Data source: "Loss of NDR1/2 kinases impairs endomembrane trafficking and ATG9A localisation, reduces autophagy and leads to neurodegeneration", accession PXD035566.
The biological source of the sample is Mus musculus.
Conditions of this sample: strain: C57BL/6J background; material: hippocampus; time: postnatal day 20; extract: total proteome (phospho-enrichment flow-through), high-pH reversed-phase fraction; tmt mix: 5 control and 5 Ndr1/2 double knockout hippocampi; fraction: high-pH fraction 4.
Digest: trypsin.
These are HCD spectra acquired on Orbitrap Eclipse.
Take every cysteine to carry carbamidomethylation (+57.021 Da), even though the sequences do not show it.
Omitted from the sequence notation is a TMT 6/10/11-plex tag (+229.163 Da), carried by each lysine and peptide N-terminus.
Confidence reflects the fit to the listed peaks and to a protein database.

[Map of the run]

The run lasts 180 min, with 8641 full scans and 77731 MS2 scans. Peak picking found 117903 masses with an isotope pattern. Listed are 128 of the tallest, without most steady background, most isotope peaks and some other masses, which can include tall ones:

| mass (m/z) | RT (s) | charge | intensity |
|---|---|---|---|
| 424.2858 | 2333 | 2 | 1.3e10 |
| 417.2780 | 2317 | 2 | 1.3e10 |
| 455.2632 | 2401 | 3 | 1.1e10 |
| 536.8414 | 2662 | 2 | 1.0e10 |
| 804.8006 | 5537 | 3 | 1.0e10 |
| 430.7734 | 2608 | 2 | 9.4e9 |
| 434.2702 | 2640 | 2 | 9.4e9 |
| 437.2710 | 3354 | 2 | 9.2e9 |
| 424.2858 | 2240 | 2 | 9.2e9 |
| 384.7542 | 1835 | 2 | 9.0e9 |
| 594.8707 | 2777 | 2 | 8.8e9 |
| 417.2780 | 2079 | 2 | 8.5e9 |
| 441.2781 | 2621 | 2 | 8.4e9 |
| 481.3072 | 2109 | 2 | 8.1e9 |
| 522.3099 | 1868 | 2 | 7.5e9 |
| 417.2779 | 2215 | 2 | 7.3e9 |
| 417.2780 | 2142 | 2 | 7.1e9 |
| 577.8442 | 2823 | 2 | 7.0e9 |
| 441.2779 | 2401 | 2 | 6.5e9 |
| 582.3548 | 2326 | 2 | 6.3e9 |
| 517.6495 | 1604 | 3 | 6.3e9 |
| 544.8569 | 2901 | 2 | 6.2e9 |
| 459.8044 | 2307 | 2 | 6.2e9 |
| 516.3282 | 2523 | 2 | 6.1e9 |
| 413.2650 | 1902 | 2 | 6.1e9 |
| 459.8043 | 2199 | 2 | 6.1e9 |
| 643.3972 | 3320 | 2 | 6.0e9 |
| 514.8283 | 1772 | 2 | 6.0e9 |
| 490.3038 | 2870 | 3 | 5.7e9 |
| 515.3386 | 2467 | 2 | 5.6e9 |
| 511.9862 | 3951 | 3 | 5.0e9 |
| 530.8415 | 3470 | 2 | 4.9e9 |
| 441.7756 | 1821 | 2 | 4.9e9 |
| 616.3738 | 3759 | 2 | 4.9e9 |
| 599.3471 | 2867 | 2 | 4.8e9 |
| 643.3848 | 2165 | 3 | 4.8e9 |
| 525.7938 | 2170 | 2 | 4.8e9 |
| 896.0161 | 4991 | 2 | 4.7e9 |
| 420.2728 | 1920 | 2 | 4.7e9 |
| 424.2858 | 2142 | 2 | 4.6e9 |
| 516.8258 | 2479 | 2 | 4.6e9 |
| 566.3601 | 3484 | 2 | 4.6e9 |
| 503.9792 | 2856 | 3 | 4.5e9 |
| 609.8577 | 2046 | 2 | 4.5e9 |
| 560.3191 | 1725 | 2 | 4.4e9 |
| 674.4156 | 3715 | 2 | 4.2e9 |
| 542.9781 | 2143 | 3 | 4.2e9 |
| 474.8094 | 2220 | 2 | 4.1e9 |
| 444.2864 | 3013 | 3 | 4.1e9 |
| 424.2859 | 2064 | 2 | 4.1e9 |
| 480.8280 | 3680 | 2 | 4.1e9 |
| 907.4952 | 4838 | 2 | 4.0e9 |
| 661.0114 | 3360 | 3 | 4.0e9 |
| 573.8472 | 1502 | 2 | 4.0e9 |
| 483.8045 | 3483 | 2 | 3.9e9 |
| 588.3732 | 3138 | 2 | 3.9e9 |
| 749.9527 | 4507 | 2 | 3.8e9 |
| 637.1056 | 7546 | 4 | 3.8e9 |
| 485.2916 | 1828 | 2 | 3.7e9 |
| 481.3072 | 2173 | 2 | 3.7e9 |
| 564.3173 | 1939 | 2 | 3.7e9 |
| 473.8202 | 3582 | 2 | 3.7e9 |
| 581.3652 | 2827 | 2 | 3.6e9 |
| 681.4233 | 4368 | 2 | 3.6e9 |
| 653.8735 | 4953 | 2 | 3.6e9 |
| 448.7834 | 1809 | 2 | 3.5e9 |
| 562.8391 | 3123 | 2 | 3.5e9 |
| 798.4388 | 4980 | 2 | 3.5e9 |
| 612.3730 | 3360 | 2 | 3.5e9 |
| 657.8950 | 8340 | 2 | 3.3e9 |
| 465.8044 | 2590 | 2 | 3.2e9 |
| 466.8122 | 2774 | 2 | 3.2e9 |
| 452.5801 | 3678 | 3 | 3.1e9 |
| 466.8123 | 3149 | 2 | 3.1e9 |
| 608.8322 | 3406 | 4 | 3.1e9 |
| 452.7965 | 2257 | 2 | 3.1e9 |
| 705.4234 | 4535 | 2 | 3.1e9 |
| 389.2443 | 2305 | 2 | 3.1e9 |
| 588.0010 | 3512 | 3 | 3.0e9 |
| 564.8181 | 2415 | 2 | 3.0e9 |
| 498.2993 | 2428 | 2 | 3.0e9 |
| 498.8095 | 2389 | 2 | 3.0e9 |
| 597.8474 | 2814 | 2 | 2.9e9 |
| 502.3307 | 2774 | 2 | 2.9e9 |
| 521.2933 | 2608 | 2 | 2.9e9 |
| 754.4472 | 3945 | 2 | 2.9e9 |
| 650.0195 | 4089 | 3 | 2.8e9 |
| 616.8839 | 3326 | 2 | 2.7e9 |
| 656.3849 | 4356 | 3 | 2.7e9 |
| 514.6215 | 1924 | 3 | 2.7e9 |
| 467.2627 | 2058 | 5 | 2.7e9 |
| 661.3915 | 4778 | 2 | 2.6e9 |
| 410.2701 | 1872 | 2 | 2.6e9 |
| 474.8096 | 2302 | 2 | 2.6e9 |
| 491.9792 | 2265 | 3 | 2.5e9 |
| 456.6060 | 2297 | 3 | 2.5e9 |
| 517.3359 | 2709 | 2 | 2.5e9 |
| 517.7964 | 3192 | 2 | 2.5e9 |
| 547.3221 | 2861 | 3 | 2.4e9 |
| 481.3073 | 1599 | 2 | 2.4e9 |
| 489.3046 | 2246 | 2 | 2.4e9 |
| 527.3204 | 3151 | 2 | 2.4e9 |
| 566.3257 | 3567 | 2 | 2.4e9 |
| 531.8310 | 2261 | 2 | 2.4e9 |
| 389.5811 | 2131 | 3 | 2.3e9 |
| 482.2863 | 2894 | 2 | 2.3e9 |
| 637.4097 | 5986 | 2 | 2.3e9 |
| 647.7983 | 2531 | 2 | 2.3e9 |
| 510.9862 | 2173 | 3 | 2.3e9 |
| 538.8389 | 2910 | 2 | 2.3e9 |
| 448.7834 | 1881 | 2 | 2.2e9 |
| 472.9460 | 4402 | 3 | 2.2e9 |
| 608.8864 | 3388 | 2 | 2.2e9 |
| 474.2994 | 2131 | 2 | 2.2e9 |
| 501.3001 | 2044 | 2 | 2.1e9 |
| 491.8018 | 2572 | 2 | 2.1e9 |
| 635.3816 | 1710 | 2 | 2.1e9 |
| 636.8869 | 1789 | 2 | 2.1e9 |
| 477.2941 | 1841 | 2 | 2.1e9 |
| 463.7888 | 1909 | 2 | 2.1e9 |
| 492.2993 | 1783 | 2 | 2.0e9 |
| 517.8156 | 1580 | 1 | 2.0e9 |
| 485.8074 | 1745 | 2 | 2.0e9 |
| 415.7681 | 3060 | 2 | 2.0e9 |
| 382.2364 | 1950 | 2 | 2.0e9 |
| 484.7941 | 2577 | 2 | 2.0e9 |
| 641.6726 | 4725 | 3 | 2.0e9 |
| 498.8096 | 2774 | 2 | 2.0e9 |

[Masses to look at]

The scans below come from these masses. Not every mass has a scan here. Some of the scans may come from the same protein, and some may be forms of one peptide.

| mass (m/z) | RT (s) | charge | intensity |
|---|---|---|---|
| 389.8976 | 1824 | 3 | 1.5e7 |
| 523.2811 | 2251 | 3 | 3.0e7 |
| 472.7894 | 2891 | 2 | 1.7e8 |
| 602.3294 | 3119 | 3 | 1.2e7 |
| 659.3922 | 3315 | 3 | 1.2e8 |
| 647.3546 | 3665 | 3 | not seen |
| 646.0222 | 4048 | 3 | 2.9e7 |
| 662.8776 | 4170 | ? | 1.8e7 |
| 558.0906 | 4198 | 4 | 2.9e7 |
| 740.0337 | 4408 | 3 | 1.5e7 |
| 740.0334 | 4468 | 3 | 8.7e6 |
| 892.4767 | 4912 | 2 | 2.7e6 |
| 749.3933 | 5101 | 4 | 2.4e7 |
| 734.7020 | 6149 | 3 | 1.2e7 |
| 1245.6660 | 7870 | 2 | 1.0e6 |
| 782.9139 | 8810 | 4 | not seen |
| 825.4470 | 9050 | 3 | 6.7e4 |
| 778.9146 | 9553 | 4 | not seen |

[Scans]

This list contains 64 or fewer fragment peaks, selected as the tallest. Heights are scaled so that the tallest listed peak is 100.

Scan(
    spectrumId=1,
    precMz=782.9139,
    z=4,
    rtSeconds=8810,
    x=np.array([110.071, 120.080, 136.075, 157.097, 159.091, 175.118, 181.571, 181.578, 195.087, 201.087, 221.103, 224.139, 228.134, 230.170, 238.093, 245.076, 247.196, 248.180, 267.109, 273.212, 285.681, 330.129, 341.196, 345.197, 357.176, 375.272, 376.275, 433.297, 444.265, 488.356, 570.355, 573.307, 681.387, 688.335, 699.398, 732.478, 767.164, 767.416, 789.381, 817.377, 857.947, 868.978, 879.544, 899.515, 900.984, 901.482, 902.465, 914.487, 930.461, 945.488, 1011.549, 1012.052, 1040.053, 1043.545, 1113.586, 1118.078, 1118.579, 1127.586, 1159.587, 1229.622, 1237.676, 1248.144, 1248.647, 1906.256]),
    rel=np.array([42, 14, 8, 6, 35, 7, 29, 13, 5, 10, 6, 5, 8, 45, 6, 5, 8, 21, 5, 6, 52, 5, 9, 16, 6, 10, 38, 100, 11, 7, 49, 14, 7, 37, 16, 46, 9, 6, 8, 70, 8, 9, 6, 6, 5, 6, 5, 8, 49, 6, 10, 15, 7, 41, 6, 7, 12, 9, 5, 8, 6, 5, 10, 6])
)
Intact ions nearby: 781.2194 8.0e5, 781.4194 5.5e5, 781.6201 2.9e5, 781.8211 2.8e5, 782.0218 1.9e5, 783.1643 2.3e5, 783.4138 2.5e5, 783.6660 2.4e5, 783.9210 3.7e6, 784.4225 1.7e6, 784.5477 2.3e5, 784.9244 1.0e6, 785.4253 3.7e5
Peptide candidates:
#1 DVEDEILWVTERLPM(ox)ASSLEHGK | secure
Source protein: Spectrin beta chain (Sptbn2, Q68FG2)
Assignments: y2 at 433.297; b5 at 817.377; y3++ at 285.681; y3 at 570.355; b6 at 930.461; cleaved tag at 230.170; Imm-H at 110.071; b7 at 1043.545; y1 at 376.275; b4 at 688.335; Imm-W at 159.091; b1 at 345.197; y4 at 699.398; b3 at 573.307; b2 at 444.265; y4-H2O++ at 341.196; y14-CH4SO++ at 868.978; b13++ at 914.487; a5 at 789.381; b12++ at 857.947; b8 at 1229.622; y4-H2O at 681.387; y14++ M+1 at 901.482; y10-CH4SO at 1237.676; y6 at 899.515; a6 at 902.465; y14++ at 900.984; int. ED at 245.076; int. HG at 195.087; int. EH at 267.109

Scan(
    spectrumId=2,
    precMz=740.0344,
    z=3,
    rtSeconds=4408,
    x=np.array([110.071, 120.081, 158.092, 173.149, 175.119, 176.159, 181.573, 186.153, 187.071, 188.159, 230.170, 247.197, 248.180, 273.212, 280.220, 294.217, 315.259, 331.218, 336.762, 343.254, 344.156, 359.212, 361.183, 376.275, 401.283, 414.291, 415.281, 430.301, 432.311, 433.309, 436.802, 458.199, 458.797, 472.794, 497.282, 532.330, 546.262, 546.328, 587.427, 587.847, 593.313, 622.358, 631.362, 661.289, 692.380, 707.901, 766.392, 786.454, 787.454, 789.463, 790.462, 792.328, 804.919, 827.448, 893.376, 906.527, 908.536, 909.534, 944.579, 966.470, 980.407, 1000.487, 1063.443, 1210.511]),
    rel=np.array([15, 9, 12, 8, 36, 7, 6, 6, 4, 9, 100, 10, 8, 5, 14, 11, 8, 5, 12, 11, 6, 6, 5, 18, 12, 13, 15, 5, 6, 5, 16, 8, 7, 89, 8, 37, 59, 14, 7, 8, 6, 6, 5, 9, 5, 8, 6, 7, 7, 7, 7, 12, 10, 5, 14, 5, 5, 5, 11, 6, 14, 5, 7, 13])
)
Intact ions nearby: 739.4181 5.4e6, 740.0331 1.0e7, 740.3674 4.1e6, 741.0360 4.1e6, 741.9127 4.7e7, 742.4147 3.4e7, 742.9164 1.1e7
Peptide candidates:
#1 KLEDFM(ox)STMDANGER | secure
Source protein: Spectrin beta chain (Sptbn2, Q68FG2)
Assignments: cleaved tag at 230.170; b4++ at 472.794; y5 at 546.262; y1 at 175.119; b3++ at 415.281; y8 at 893.376; b5++ at 546.328; y9 at 980.407; y11-CH4SO at 1210.511; y7 at 792.328; y1-NH3 at 158.092; b1++ at 294.217; b4 at 944.579; Imm-F at 120.081; y6 at 661.289; y4-NH3 at 458.199; y10-CH4SO at 1063.443; b1 at 587.427; y3-NH3 at 344.156; y3 at 361.183; int. DA at 187.071

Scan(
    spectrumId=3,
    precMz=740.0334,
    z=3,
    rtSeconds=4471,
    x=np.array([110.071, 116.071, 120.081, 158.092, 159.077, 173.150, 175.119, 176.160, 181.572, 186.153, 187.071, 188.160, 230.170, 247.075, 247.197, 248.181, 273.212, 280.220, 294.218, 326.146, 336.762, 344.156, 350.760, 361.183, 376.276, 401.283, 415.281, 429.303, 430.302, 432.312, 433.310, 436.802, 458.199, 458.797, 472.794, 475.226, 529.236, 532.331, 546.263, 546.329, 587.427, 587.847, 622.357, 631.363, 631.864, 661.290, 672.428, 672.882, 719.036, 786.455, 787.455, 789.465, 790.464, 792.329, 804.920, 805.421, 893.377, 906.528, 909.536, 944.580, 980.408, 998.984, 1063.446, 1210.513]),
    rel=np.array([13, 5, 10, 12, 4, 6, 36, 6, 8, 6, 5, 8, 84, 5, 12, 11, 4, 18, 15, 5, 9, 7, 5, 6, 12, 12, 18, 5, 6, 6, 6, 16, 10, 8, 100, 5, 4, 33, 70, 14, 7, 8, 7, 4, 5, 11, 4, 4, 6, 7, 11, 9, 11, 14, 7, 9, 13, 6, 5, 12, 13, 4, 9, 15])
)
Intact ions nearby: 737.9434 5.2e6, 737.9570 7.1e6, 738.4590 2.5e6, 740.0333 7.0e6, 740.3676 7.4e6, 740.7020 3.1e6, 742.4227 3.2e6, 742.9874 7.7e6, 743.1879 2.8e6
Same precursor as scan 2. Recurring here: that scan's b5++, y1, y3, y5, y6, y7, y8 and y9.
Peptide candidates:
#1 KLEDFM(ox)STMDANGER | secure
Source protein: Spectrin beta chain (Sptbn2, Q68FG2)
Assignments: b4++ at 472.794; cleaved tag at 230.170; y5 at 546.263; y1 at 175.119; b3++ at 415.281; y11-CH4SO at 1210.513; b1++ at 294.218; y7 at 792.329; b5++ at 546.329; y8 at 893.377; y9 at 980.408; y1-NH3 at 158.092; b4 at 944.580; y6 at 661.290; y4-NH3 at 458.199; Imm-F at 120.081; y10-CH4SO at 1063.446; y3-NH3 at 344.156; b1 at 587.427; y3 at 361.183; y4 at 475.226; b2++ at 350.760; int. DA at 187.071; int. MD at 247.075; int. DA-CO at 159.077; y5-NH3 at 529.236

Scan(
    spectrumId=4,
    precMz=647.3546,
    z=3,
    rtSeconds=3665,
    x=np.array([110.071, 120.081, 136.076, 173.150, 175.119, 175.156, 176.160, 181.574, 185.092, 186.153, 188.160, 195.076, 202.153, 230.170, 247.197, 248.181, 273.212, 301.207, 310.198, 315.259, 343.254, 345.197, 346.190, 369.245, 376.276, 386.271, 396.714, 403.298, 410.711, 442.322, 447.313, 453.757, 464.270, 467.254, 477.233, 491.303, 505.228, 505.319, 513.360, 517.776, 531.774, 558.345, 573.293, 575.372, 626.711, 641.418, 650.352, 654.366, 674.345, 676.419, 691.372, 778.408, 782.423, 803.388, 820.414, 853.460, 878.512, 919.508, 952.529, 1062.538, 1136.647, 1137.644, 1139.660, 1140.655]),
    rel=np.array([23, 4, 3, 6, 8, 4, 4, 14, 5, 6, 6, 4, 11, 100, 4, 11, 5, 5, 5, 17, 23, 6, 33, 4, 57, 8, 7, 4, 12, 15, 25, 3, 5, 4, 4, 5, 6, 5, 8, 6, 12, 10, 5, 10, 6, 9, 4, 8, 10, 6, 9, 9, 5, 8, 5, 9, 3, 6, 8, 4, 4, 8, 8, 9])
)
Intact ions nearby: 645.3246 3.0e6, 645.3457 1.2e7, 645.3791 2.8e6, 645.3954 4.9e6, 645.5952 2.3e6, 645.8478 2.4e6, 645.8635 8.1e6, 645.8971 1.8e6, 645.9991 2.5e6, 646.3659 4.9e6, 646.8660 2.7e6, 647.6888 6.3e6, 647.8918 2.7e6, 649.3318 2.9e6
Peptide candidates:
#1 RW(kyn)DELETTTQAK | uncertain
Source protein: Spectrin beta chain (Sptbn2, Q68FG2), if the peptide is right
Assignments: cleaved tag at 230.170; y1 at 376.276; b3++ at 346.190; y2 at 447.313; b4++ at 410.711; b6++ at 531.774; b3-NH3 at 674.345; y3 at 575.372; b3 at 691.372; b4-NH3 at 803.388; b1 at 386.271; y4 at 676.419; b4 at 820.414; b7-H2O++ at 573.293; b5++ at 467.254; b6 at 1062.538; y6 at 878.512

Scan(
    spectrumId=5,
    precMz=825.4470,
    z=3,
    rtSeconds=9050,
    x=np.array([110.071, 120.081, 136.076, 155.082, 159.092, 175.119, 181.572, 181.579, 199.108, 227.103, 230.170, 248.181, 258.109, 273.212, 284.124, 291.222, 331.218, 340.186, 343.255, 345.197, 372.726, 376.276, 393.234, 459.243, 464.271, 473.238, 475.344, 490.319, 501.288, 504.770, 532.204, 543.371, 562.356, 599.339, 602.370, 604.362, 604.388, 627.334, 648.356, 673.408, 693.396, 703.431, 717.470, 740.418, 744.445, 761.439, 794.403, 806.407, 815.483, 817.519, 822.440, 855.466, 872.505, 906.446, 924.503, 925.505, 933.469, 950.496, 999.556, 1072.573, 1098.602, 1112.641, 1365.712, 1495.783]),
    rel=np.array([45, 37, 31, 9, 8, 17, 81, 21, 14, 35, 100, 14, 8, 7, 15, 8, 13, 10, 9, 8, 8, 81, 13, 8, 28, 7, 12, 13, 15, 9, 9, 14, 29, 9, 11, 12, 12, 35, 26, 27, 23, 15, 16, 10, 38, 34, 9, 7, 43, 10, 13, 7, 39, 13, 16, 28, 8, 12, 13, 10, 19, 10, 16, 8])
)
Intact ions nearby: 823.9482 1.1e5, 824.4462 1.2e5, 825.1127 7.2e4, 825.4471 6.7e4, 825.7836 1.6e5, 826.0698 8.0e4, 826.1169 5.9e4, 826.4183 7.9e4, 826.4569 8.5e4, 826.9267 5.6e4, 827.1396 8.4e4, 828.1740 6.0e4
Peptide candidates:
#1 TLGTAAAGPELAELQEMWK | secure
Source protein: Spectrin beta chain (Sptbn2, Q68FG2)
Assignments: cleaved tag at 230.170; y1 at 376.276; b7 at 815.483; b8 at 872.505; b6 at 744.445; y2 at 562.356; b5 at 673.408; y3 at 693.396; b10 at 1098.602; int. GPE at 284.124; b1 at 331.218; y4 at 822.440; y5 at 950.496; b4 at 602.370; int. PEL at 340.186; y18++ at 1072.573; Imm-W at 159.092; y5-NH3 at 933.469
Probable co-eluting peptide: DGVFLYFEDNAGVIVNNK/3 at m/z 824.78, with y2 at 490.319; b3 at 501.288; y3 at 604.362; b4 at 648.356; y4 at 703.431; b5 at 761.439; b6 at 924.503

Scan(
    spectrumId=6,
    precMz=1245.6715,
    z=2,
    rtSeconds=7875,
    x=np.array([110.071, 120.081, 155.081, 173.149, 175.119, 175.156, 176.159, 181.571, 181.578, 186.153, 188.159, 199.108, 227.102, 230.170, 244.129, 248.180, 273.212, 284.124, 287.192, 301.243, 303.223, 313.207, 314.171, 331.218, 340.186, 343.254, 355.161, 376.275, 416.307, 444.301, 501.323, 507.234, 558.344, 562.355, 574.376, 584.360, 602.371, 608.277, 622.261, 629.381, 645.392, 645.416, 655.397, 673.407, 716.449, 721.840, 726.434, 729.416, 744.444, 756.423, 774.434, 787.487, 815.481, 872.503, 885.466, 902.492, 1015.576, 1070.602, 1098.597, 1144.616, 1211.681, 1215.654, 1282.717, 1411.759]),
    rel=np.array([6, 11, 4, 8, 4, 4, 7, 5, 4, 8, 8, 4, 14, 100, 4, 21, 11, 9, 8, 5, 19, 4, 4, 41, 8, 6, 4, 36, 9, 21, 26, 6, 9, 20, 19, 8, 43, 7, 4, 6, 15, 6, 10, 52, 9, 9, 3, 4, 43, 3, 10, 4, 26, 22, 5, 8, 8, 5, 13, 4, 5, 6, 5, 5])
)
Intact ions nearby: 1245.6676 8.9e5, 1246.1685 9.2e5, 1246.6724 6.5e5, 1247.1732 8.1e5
Compared with scan 5, this peptide measures about 16.01 Da heavier. Recurring here: scan 5's b4, b5, b6, b7, b8, b10, y1 and y2.
Peptide candidates:
#1 TLGTAAAGPELAELQEM(ox)WK | secure
Source protein: Spectrin beta chain (Sptbn2, Q68FG2)
Assignments: cleaved tag at 230.170; b5 at 673.407; b6 at 744.444; b4 at 602.371; b1 at 331.218; y1 at 376.275; b3 at 501.323; b7 at 815.481; b8 at 872.503; b2 at 444.301; y2 at 562.355; a1 at 303.223; a4 at 574.376; y3-CH4SO at 645.392; int. PE at 227.102; b10 at 1098.597; y4-CH4SO at 774.434; b5-H2O at 655.397; int. GPE at 284.124; a2 at 416.307; a6 at 716.449; b4-H2O at 584.360; int. PEL at 340.186; y6-CH4SO at 1015.576; y5-CH4SO at 902.492; a5 at 645.416; y8-CH4SO at 1215.654; b11 at 1211.681; a10 at 1070.602; b13 at 1411.759; b12 at 1282.717; y7-CH4SO at 1144.616; int. PE-CO at 199.108; int. ELA at 314.171; int. GP at 155.081; int. TAA at 244.129; int. AGPE at 355.161; a7 at 787.487; b6-H2O at 726.434

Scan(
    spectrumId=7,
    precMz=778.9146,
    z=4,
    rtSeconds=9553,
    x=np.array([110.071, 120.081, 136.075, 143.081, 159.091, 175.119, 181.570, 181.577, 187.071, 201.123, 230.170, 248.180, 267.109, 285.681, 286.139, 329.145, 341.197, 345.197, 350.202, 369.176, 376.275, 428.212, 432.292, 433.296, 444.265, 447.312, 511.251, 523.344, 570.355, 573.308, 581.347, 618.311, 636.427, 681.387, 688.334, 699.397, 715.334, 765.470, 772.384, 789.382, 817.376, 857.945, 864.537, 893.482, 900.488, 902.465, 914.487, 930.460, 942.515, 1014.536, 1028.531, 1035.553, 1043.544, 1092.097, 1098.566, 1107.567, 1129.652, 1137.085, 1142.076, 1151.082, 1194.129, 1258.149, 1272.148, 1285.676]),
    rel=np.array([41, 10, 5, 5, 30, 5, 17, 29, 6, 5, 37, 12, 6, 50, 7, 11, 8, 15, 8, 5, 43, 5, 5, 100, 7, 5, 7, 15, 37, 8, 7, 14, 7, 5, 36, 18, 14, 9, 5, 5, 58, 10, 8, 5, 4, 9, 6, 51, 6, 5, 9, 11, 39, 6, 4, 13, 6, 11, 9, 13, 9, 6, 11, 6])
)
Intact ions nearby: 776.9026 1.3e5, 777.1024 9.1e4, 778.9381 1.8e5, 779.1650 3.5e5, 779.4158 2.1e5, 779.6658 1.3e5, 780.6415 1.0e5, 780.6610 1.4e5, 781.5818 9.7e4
Relative to scan 1, the neutral mass is about 16.00 Da lighter. Shared peaks include that scan's b7, b12++, b13++, y1, y2, y3, y3++ and y4.
Peptide candidates:
#1 DVEDEILWVTERLPMASSLEHGK | secure
Source protein: Spectrin beta chain (Sptbn2, Q68FG2)
Assignments: y2 at 433.296; b5 at 817.376; b6 at 930.460; y3++ at 285.681; y1 at 376.275; Imm-H at 110.071; b7 at 1043.544; y3 at 570.355; cleaved tag at 230.170; b4 at 688.334; Imm-W at 159.091; y4 at 699.397; b1 at 345.197; b17++ at 1107.567; b18++ at 1151.082; y16++ at 1035.553; b20++ at 1272.148; b12++ at 857.945; b15++ at 1028.531; b18-H2O++ at 1142.076; a6 at 902.465; y4++ at 350.202; y4-H2O++ at 341.197; b3 at 573.308; b2 at 444.265; y10 at 1285.676; y15++ at 942.515; b13++ at 914.487; int. EH at 267.109; y17++ at 1092.097; a5 at 789.382; y4-H2O at 681.387; int. VT at 201.123; b17-H2O++ at 1098.566

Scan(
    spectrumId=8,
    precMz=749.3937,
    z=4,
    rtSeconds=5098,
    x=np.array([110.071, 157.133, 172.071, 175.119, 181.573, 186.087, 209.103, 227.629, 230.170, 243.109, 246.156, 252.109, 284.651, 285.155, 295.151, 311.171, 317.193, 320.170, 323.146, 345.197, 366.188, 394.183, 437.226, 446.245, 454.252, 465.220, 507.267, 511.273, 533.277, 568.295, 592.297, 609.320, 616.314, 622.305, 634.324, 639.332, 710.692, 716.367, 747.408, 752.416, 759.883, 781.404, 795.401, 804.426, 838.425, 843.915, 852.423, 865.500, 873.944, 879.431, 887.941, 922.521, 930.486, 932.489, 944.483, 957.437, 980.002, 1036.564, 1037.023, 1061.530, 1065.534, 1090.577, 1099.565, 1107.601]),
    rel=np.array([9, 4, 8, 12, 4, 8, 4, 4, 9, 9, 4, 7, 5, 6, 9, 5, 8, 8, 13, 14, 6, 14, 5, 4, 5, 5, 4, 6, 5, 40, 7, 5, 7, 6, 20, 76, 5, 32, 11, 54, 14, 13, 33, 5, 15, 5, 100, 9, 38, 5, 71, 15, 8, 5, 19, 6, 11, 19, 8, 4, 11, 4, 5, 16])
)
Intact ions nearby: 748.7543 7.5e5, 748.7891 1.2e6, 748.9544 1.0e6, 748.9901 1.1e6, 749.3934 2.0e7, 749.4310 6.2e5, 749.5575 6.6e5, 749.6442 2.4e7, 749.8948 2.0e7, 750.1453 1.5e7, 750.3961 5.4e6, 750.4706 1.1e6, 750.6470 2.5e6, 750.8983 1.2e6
Peptide candidates:
#1 DTSTIGQERVDSANALANGLIAGGHAAR | secure
Source protein: Spectrin beta chain (Sptbn2, Q68FG2)
Assignments: b14++ at 852.423; y7 at 639.332; b15++ at 887.941; y8 at 752.416; y6 at 568.295; b13++ at 795.401; b11++ at 716.367; b4 at 634.324; y11 at 1036.564; b16++ at 944.483; y12 at 1107.601; y10 at 922.521; b12++ at 759.883; b1 at 345.197; int. AGGH at 323.146; y1 at 175.119; b5 at 747.408; b19++ at 1065.534; b17++ at 980.002; int. ANG at 243.109; Imm-H at 110.071; cleaved tag at 230.170; y9 at 865.500; b18++ at 1037.023; int. NG at 172.071; y3 at 317.193; int. GQ at 186.087; y7++ at 320.170; int. GGH at 252.109; b4-H2O at 616.314; y5 at 511.273; y7-NH3 at 622.305; int. NGL at 285.155; y4-NH3 at 437.226; b9++ at 609.320; b15-NH3++ at 879.431; b7 at 932.489; b6 at 804.426; b3 at 533.277; b14-NH3++ at 843.915; y4 at 454.252; y6++ at 284.651; b8 at 1061.530; y12-NH3 at 1090.577; b2 at 446.245; y2 at 246.156; int. HA at 209.103; y4++ at 227.629

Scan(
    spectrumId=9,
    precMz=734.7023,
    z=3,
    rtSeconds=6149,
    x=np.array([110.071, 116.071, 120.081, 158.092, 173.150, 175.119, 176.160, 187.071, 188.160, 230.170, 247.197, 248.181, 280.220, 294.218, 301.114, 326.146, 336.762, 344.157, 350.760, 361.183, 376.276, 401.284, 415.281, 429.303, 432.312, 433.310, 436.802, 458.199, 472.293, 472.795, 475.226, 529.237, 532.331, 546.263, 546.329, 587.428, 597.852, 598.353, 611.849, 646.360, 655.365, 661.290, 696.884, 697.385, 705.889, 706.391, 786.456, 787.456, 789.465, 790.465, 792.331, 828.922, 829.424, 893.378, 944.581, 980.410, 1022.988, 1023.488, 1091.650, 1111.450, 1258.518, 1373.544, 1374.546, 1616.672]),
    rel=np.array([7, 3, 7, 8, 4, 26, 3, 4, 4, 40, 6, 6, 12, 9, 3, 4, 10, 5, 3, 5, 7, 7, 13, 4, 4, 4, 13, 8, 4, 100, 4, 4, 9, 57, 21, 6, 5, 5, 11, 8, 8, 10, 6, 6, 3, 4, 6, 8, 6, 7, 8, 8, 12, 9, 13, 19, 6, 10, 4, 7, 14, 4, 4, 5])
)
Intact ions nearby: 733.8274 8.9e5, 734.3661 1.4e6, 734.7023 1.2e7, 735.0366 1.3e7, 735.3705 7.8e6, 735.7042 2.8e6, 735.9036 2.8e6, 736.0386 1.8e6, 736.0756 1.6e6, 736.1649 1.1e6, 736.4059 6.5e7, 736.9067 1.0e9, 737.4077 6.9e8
Against scan 3, this peptide measures about 15.99 Da lighter. Recurring here: scan 3's y1, y3, y4, y5, y6, y7, y8 and y9.
Peptide candidates:
#1 KLEDFMSTMDANGER | secure
Source protein: Spectrin beta chain (Sptbn2, Q68FG2)
Assignments: b4++ at 472.795; y5 at 546.263; cleaved tag at 230.170; y1 at 175.119; b5++ at 546.329; y9 at 980.410; y11 at 1258.518; b4 at 944.581; b3++ at 415.281; b10++ M+1 at 829.424; b6++ at 611.849; y6 at 661.290; y8 at 893.378; b1++ at 294.218; y7 at 792.331; b7++ at 655.365; b7-H2O++ at 646.360; y1-NH3 at 158.092; y4-NH3 at 458.199; b10++ at 828.922; y10 at 1111.450; Imm-F at 120.081; b8-H2O++ M+1 at 697.385; b1 at 587.428; b8-H2O++ at 696.884; y3-NH3 at 344.157; y3 at 361.183; b8++ M+1 at 706.391; y12 M+1 at 1374.546; y4 at 475.226; y12 at 1373.544; b5 at 1091.650; y5-NH3 at 529.237; int. DA at 187.071; b2++ at 350.760; int. DAN at 301.114; b8++ at 705.889

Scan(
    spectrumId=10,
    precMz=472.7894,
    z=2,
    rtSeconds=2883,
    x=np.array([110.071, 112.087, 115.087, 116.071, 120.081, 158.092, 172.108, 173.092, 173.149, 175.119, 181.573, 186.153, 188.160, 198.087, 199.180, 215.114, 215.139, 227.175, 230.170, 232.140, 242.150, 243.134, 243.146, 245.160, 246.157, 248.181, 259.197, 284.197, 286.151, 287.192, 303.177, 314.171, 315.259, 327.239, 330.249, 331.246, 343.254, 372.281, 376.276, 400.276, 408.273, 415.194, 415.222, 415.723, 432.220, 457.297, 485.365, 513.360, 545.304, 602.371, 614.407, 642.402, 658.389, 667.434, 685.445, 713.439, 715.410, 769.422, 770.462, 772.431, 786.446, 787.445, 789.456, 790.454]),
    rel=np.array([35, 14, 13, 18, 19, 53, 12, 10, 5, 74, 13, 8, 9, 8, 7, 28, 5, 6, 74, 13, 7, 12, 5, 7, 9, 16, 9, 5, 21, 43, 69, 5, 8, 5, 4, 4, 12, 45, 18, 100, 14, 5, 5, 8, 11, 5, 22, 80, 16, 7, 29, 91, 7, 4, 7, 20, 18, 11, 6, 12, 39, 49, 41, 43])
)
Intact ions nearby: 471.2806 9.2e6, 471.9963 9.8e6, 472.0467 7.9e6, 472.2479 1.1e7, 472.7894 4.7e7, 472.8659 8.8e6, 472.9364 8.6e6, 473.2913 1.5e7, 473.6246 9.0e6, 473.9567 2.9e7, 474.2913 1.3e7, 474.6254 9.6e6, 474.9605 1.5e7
Peptide candidates:
#1 GLLEAGR | secure
Source protein: Spectrin beta chain (Sptbn2, Q68FG2)
Assignments: b2 at 400.276; b4 at 642.402; b3 at 513.360; cleaved tag at 230.170; y1 at 175.119; y3 at 303.177; y1-NH3 at 158.092; a2 at 372.281; b1 at 287.192; a4 at 614.407; y2-NH3 at 215.114; a3 at 485.365; y3-NH3 at 286.151; b5 at 713.439; y5 at 545.304; Imm-R-NH3 at 112.087; y2 at 232.140; int. LE at 243.134; y4 at 432.220; a1 at 259.197; y6 at 658.389; a5 at 685.445; int. LL-CO at 199.180; b6 at 770.462; int. LL at 227.175; int. LEA at 314.171; int. LE-CO at 215.139; y4-NH3 at 415.194

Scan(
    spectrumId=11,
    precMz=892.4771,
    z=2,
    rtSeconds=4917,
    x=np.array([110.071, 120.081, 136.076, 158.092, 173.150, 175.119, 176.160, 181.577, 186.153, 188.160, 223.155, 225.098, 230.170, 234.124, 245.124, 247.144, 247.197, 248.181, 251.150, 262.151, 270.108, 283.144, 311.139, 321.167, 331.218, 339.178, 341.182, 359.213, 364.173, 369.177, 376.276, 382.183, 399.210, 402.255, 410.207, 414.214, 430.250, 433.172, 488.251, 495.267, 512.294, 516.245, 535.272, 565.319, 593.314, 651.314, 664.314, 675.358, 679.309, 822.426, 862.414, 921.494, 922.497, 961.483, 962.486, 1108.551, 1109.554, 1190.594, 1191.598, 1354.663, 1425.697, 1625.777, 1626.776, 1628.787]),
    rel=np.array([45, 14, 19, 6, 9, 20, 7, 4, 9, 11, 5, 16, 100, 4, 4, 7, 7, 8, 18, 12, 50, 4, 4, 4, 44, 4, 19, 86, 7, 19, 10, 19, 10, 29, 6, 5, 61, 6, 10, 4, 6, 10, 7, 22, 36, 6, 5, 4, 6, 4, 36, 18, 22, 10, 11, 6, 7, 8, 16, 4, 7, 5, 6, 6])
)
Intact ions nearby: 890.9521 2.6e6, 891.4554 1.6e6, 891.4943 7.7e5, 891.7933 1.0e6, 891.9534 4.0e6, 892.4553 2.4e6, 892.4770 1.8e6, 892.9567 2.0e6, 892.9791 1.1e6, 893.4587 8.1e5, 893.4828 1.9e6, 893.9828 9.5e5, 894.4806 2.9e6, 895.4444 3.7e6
Peptide candidates:
#1 TYTNLCQLRAASR selected as M+1 | outside chance
#2 W(kyn)DELETTTQAK | outside chance
The evidence is split between these peptides.
Assignments for the leading candidate: cleaved tag at 230.170; b1 at 331.218; y1 at 175.119; Imm-Y at 136.076; y2 at 262.151; y8 M+1 at 962.486; y8 at 961.483; y1-NH3 at 158.092; y2-NH3 at 245.124

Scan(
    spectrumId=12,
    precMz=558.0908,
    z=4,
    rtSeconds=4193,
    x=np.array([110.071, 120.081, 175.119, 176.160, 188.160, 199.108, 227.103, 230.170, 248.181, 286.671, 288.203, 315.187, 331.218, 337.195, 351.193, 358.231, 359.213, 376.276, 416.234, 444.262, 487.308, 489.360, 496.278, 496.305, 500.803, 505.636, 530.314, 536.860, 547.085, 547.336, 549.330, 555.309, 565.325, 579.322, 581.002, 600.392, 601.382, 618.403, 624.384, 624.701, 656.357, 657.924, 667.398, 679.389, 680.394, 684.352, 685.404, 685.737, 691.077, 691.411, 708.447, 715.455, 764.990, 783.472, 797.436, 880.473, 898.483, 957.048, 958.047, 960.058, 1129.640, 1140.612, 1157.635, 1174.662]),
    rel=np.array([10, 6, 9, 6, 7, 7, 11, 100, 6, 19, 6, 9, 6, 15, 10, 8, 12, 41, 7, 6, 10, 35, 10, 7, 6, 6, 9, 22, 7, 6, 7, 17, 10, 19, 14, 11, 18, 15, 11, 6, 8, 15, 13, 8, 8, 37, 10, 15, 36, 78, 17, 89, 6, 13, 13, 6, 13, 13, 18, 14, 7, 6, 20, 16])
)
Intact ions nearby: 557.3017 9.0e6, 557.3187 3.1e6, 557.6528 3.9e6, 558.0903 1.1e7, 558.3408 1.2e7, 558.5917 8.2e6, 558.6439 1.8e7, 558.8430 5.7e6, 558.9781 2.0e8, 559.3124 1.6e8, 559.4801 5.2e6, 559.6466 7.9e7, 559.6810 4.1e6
Peptide candidates:
#1 EGRELTLEKPELK | secure
Source protein: Spectrin beta chain (Sptbn2, Q68FG2)
Assignments: cleaved tag at 230.170; y4 at 715.455; y1 at 376.276; b4-NH3 at 684.352; y2 at 489.360; y5++ at 536.860; b8 at 1157.635; b3++ at 286.671; b8++ at 579.322; y6++ at 601.382; y8++ at 708.447; b3-NH3 at 555.309; y7++ at 657.924; y3 at 618.403; b11+++ at 581.002; b5-NH3 at 797.436; b6-NH3 at 898.483; b1 at 359.213; int. PE at 227.103; y12+++ at 624.384; y3-H2O at 600.392; b4++ at 351.193; int. EK at 487.308; y4++ at 358.231; a8 at 1129.640; b2 at 416.234; int. PE-CO at 199.108; y9++ at 764.990; b8-NH3 at 1140.612; b9+++ at 505.636; a1 at 331.218

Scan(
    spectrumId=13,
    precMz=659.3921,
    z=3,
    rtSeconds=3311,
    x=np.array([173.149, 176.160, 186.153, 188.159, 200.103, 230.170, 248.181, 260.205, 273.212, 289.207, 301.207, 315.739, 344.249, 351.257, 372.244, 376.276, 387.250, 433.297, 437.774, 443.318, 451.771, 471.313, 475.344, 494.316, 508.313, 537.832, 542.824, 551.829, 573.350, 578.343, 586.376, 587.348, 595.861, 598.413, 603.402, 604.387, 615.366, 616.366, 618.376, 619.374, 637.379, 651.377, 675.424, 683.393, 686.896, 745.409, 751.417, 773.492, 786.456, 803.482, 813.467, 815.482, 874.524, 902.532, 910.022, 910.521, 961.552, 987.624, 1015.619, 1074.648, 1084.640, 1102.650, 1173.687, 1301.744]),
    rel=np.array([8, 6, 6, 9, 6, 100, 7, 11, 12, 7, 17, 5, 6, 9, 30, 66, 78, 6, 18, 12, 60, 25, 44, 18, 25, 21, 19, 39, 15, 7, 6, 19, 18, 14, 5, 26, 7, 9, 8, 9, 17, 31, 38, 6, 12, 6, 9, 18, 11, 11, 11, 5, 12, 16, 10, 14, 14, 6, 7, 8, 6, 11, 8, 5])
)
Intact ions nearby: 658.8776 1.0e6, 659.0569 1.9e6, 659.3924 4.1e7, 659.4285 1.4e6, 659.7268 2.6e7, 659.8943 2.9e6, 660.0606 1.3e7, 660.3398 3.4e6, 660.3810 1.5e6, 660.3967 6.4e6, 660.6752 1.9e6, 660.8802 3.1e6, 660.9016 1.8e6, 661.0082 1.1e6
Peptide candidates:
#1 AKDELSAQAEVK | secure
Source protein: Spectrin beta chain (Sptbn2, Q68FG2)
Assignments: cleaved tag at 230.170; b3++ at 387.250; y1 at 376.276; b4++ at 451.771; y2 at 475.344; b6++ at 551.829; y4 at 675.424; b8++ at 651.377; y3 at 604.387; b5++ at 508.313; b7++ at 587.348; b6-H2O++ at 542.824; b3 at 773.492; b1 at 301.207; b4 at 902.532; y7 at 961.552; a1 at 273.212; b9++ at 686.896; y6 at 874.524; y5-NH3 at 786.456; y5 at 803.482; b6 at 1102.650; b10++ at 751.417; b7 at 1173.687; b7-H2O++ at 578.343; b5 at 1015.619; y3-H2O at 586.376; a5 at 987.624; b6-H2O at 1084.640; int. AQ at 200.103; b8 at 1301.744

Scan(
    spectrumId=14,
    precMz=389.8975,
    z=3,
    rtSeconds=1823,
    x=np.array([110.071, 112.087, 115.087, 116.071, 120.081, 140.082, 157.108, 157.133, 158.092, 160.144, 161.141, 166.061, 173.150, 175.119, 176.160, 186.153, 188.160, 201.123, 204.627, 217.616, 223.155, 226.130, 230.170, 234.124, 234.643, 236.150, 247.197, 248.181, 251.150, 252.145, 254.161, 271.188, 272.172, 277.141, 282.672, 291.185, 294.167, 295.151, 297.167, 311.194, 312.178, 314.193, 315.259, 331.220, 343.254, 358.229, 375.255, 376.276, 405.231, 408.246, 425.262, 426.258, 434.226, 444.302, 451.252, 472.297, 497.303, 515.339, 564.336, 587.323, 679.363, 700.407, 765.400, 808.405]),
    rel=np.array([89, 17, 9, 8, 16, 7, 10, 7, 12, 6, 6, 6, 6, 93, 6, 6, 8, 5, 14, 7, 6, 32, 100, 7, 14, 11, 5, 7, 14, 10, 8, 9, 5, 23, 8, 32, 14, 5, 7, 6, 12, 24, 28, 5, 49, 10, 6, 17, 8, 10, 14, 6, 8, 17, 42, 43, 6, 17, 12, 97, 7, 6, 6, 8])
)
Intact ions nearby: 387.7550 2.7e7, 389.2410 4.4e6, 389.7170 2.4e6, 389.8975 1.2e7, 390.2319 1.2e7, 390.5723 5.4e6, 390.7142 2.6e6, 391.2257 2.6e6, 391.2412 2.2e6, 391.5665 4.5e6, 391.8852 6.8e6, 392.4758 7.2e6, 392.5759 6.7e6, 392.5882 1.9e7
Peptide candidates:
#1 LEDLHRR | secure
Source protein: Spectrin beta chain (Sptbn2, Q68FG2)
Assignments: cleaved tag at 230.170; b3 at 587.323; y1 at 175.119; Imm-H at 110.071; b1 at 343.254; b2 at 472.297; y3-NH3 at 451.252; y3-NH3++ at 226.130; y4++ at 291.185; a1 at 315.259; y2-NH3 at 314.193; a2 at 444.302; Imm-R-NH3 at 112.087; y3++ at 234.643; int. LH at 251.150; int. HR at 294.167; y4-NH3 at 564.336; y1-NH3 at 158.092; y1-H2O at 157.108; y4-NH3++ at 282.672; y6-NH3 at 808.405; y5-NH3 at 679.363; b4 at 700.407; int. LH-CO at 223.155; y2 at 331.220

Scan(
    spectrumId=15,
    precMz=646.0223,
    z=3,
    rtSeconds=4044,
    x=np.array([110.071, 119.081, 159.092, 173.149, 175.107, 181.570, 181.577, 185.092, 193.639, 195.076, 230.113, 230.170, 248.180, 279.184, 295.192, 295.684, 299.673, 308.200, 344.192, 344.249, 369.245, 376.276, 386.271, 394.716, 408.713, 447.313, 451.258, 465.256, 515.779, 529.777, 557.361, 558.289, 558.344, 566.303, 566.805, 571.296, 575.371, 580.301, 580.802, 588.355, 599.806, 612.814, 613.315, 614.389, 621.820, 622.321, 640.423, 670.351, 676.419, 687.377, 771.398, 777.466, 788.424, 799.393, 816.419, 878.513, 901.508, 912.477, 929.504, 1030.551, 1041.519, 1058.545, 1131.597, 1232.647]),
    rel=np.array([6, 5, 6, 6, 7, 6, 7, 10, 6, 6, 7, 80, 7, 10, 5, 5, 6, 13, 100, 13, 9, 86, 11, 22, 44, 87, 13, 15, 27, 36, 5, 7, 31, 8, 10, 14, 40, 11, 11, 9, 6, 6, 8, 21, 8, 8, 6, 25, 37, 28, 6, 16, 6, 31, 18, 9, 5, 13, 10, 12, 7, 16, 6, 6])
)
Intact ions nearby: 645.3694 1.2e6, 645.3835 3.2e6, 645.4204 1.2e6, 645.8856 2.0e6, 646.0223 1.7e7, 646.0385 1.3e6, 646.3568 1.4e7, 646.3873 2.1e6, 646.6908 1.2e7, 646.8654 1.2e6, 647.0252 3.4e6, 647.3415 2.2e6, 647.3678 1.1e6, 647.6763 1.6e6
Peptide candidates:
#1 RWDELETTTQAK | secure
Source protein: Spectrin beta chain (Sptbn2, Q68FG2)
Assignments: b3++ at 344.192; y2 at 447.313; y1 at 376.276; cleaved tag at 230.170; b4++ at 408.713; y3 at 575.371; y4 at 676.419; b6++ at 529.777; y3-NH3 at 558.344; b4-NH3 at 799.393; b3 at 687.377; b3-NH3 at 670.351; b4 at 816.419; y5 at 777.466; b6 at 1058.545; b5++ at 465.256; b7-H2O++ at 571.296; b5-NH3 at 912.477; a6 at 1030.551; b1 at 386.271; b7++ M+1 at 580.802; b7++ at 580.301; b5 at 929.504; y6 at 878.513; b8-H2O++ M+1 at 622.321; b8-H2O++ at 621.820; int. TQ at 230.113; b6-NH3 at 1041.519; a4 at 788.424; y9-NH3 at 1232.647; Imm-W at 159.092; b1++ at 193.639; y3-H2O at 557.361; a5 at 901.508

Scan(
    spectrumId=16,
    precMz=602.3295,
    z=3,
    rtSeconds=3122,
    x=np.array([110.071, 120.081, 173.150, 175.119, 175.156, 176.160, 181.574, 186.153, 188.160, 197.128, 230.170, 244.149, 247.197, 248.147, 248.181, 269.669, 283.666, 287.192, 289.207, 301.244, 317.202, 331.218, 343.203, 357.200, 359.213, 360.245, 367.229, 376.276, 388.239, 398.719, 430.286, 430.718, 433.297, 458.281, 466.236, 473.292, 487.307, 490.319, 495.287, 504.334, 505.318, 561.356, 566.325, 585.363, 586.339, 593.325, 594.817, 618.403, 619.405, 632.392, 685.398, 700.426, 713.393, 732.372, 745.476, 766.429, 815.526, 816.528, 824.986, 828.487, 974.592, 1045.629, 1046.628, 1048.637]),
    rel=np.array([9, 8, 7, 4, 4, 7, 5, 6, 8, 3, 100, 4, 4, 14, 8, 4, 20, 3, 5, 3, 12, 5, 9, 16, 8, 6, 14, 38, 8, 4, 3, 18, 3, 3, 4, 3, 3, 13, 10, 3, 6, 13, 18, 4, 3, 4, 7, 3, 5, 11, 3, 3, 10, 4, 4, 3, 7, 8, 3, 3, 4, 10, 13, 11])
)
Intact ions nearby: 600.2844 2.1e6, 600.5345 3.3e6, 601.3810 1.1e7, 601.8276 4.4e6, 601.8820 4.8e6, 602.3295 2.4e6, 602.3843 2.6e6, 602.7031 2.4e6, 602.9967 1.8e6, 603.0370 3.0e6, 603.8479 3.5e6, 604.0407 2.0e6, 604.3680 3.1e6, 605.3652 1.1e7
Peptide candidates:
#1 HQAFM(ox)AELAANK | secure
Source protein: Spectrin beta chain (Sptbn2, Q68FG2)
Assignments: cleaved tag at 230.170; y1 at 376.276; b3++ at 283.666; b3 at 566.325; b5++ at 430.718; b4++ at 357.200; b2++ at 248.147; b1 at 367.229; y2 at 490.319; y3 at 561.356; y4 at 632.392; b2 at 495.287; b4 at 713.393; Imm-H at 110.071; Imm-F at 120.081; y5 at 745.476; b6++ at 466.236; a4 at 685.398; y2-NH3 at 473.292

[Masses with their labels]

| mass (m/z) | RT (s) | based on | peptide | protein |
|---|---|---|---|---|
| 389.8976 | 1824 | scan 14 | LEDLHRR | Sptbn2 |
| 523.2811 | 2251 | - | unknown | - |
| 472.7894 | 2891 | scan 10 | GLLEAGR | Sptbn2 |
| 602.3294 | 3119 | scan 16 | HQAFM(ox)AELAANK | Sptbn2 |
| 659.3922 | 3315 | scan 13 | AKDELSAQAEVK | Sptbn2 |
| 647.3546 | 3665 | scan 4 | RW(kyn)DELETTTQAK (uncertain) | Sptbn2, if the peptide is right |
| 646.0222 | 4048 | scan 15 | RWDELETTTQAK | Sptbn2 |
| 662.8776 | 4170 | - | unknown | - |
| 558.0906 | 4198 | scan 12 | EGRELTLEKPELK | Sptbn2 |
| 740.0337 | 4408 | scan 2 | KLEDFM(ox)STMDANGER | Sptbn2 |
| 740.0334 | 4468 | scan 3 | KLEDFM(ox)STMDANGER | Sptbn2 |
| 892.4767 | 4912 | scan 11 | TYTNLCQLRAASR selected as M+1 (only a guess) | - |
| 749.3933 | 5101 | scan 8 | DTSTIGQERVDSANALANGLIAGGHAAR | Sptbn2 |
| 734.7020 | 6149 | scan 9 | KLEDFMSTMDANGER | Sptbn2 |
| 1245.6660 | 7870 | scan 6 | TLGTAAAGPELAELQEM(ox)WK | Sptbn2 |
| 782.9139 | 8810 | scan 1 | DVEDEILWVTERLPM(ox)ASSLEHGK | Sptbn2 |
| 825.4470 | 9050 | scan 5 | TLGTAAAGPELAELQEMWK | Sptbn2 |
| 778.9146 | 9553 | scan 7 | DVEDEILWVTERLPMASSLEHGK | Sptbn2 |

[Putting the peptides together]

- Scans 1, 2, 3, 5, 6, 7, 8, 9, 10, 12, 13, 14, 15 and 16: 10 peptides of Spectrin beta chain (Sptbn2, Q68FG2). These scans cover residues 1213-1227, 1230-1236, 1319-1330, 1339-1351, 1358-1375, 1496-1518, 1553-1571, 1617-1628 and 1742-1769 of its 2388 residues. Scan 4 may belong here too.